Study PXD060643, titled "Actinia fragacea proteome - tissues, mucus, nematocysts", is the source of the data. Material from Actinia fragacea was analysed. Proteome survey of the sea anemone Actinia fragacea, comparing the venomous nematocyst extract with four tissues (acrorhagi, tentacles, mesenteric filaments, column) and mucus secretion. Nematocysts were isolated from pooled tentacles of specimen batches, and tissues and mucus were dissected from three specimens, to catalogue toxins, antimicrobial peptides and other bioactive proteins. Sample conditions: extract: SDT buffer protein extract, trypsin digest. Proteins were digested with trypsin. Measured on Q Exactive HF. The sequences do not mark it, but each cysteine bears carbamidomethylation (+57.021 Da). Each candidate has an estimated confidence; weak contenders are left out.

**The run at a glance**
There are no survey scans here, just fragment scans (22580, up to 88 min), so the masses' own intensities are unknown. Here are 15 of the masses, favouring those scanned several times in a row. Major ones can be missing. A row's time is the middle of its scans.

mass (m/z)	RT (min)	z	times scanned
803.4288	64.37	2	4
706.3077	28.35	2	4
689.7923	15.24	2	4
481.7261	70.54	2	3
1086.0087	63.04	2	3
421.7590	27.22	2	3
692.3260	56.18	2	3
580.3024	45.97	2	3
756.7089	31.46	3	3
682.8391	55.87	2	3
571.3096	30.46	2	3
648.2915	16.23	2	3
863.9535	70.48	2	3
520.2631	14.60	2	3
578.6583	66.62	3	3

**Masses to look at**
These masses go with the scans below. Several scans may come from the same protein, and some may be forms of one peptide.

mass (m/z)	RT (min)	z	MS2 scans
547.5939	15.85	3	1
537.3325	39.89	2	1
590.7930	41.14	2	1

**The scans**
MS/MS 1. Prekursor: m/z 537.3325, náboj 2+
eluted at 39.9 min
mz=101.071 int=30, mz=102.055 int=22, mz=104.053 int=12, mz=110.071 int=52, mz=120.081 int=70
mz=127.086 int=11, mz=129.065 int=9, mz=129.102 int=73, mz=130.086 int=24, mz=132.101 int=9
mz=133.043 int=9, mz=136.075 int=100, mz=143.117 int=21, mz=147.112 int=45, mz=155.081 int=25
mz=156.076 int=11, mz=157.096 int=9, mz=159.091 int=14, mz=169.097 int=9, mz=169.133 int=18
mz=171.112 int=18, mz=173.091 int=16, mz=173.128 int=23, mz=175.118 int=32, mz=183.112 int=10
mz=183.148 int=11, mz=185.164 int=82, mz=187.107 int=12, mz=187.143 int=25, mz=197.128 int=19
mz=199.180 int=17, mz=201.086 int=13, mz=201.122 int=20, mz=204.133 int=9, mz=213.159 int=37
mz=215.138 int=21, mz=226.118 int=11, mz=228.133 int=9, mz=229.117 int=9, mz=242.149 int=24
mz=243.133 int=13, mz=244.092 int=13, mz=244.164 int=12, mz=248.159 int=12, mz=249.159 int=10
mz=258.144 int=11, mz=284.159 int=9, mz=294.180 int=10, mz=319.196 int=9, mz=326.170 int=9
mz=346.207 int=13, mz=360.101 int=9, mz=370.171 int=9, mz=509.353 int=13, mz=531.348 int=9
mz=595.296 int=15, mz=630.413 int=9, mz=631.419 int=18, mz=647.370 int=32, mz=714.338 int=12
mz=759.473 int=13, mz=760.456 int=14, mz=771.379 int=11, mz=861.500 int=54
Fragment annotation: [(147.11, "y1"), (346.21, "y3"), (647.37, "y6"), (760.46, "y7"), (861.50, "y8"), (213.16, "b2"), (129.10, "y1-H2O"), (130.09, "y1-NH3"), (258.14, "y2-NH3"), (185.16, "a2"), (101.07, "Imm-Q")]
Proposed peptides: {"LVTLSTLAQK": 0.99}
Source protein: Oxysterol-binding protein-related protein 1-like (LOC116293282, A0A6P8HNG0, Actinia tenebrosa)

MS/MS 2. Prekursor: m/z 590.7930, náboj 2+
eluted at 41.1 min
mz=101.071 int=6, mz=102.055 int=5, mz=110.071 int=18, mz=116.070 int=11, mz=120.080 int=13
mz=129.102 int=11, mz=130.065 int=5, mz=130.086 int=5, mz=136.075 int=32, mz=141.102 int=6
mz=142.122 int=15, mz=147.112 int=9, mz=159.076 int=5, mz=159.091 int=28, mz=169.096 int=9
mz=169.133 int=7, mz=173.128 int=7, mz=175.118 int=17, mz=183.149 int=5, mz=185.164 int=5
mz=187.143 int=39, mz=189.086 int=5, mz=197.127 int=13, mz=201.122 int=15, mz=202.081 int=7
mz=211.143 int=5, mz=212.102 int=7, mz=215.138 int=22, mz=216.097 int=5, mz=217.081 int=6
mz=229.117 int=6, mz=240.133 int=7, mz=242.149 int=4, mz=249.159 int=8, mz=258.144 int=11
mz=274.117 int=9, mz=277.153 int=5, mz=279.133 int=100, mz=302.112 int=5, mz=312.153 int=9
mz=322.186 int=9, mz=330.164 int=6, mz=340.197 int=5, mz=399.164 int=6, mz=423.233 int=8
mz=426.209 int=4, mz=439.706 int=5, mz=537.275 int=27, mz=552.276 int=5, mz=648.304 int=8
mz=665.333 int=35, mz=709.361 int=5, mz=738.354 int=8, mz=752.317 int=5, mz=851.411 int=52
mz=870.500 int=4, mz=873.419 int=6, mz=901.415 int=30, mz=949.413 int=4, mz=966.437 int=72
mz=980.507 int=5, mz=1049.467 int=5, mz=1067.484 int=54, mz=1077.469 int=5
Fragment annotation: [(175.12, "y1"), (322.19, "y2"), (423.23, "y3"), (537.28, "y4"), (665.33, "y5"), (851.41, "y6"), (426.21, "y6^2"), (966.44, "y7"), (1067.48, "y8"), (215.14, "b2"), (330.16, "b3"), (648.30, "y5-NH3"), (949.41, "y7-NH3"), (1049.47, "y8-H2O"), (197.13, "b2-H2O"), (312.15, "b3-H2O"), (187.14, "a2"), (189.09, "internal TD-CO"), (216.10, "internal NT"), (217.08, "internal TD"), (274.12, "internal DW-CO"), (302.11, "internal DW"), (101.07, "Imm-Q"), (120.08, "Imm-F"), (159.09, "Imm-W")]
Proposed peptides: {"ITDWQNTFR": 0.99}
Source protein: Programmed cell death protein 6 (LOC116295867, A0A6P8HWF5, Actinia tenebrosa)

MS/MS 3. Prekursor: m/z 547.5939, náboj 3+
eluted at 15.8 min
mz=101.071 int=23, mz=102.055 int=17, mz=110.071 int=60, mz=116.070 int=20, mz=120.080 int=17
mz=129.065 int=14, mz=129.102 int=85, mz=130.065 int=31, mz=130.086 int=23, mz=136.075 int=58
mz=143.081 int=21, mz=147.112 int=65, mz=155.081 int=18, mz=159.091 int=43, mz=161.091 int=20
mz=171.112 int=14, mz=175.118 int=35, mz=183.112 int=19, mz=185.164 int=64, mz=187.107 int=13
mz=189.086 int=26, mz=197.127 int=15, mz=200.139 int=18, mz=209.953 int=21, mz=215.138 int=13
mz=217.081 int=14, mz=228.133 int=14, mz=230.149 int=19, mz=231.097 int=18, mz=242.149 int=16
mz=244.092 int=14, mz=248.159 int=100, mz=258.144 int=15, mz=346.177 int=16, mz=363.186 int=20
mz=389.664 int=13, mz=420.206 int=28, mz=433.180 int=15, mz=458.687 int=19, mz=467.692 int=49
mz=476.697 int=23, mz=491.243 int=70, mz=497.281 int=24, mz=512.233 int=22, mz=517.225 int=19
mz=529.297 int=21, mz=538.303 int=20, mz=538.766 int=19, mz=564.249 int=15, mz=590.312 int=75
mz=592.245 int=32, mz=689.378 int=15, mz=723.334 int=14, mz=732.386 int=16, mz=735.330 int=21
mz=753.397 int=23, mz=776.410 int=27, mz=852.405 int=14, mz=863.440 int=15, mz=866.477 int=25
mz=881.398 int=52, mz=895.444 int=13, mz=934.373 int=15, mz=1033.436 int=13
Fragment annotation: [(147.11, "y1"), (248.16, "y2"), (363.19, "y3"), (420.21, "y4"), (491.24, "y5"), (590.31, "y6"), (689.38, "y7"), (776.41, "y8"), (863.44, "y9"), (189.09, "b2"), (592.25, "b5"), (389.66, "b6^2"), (433.18, "b7^2"), (476.70, "b8^2"), (129.10, "y1-H2O"), (130.09, "y1-NH3"), (230.15, "y2-H2O"), (116.07, "y2-NH3^2"), (934.37, "b8-H2O"), (467.69, "b8-H2O^2"), (1033.44, "b9-H2O"), (517.23, "b9-H2O^2"), (161.09, "a2"), (564.25, "a5"), (101.07, "internal AG-CO"), (129.07, "internal AG"), (171.11, "internal VA"), (187.11, "internal SV"), (217.08, "internal DT"), (228.13, "internal VAG"), (231.10, "internal TE"), (244.09, "internal AGD"), (102.06, "Imm-E"), (110.07, "Imm-H"), (159.09, "Imm-W")]
Proposed peptides: {"STEHHWSSVVAGDTK": 0.99}
Source protein: NudC domain-containing protein 1 (LOC116296445, A0A6P8I5Q9, Actinia tenebrosa)

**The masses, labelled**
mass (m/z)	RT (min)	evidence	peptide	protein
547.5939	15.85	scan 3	STEHHWSSVVAGDTK	NudC domain-containing protein 1 (A0A6P8I5Q9)
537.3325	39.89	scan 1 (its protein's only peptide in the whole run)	LVTLSTLAQK	Oxysterol-binding protein-related protein 1-like (A0A6P8HNG0) (rests on one peptide)
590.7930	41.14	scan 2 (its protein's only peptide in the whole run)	ITDWQNTFR	Programmed cell death protein 6 (A0A6P8HWF5) (rests on one peptide)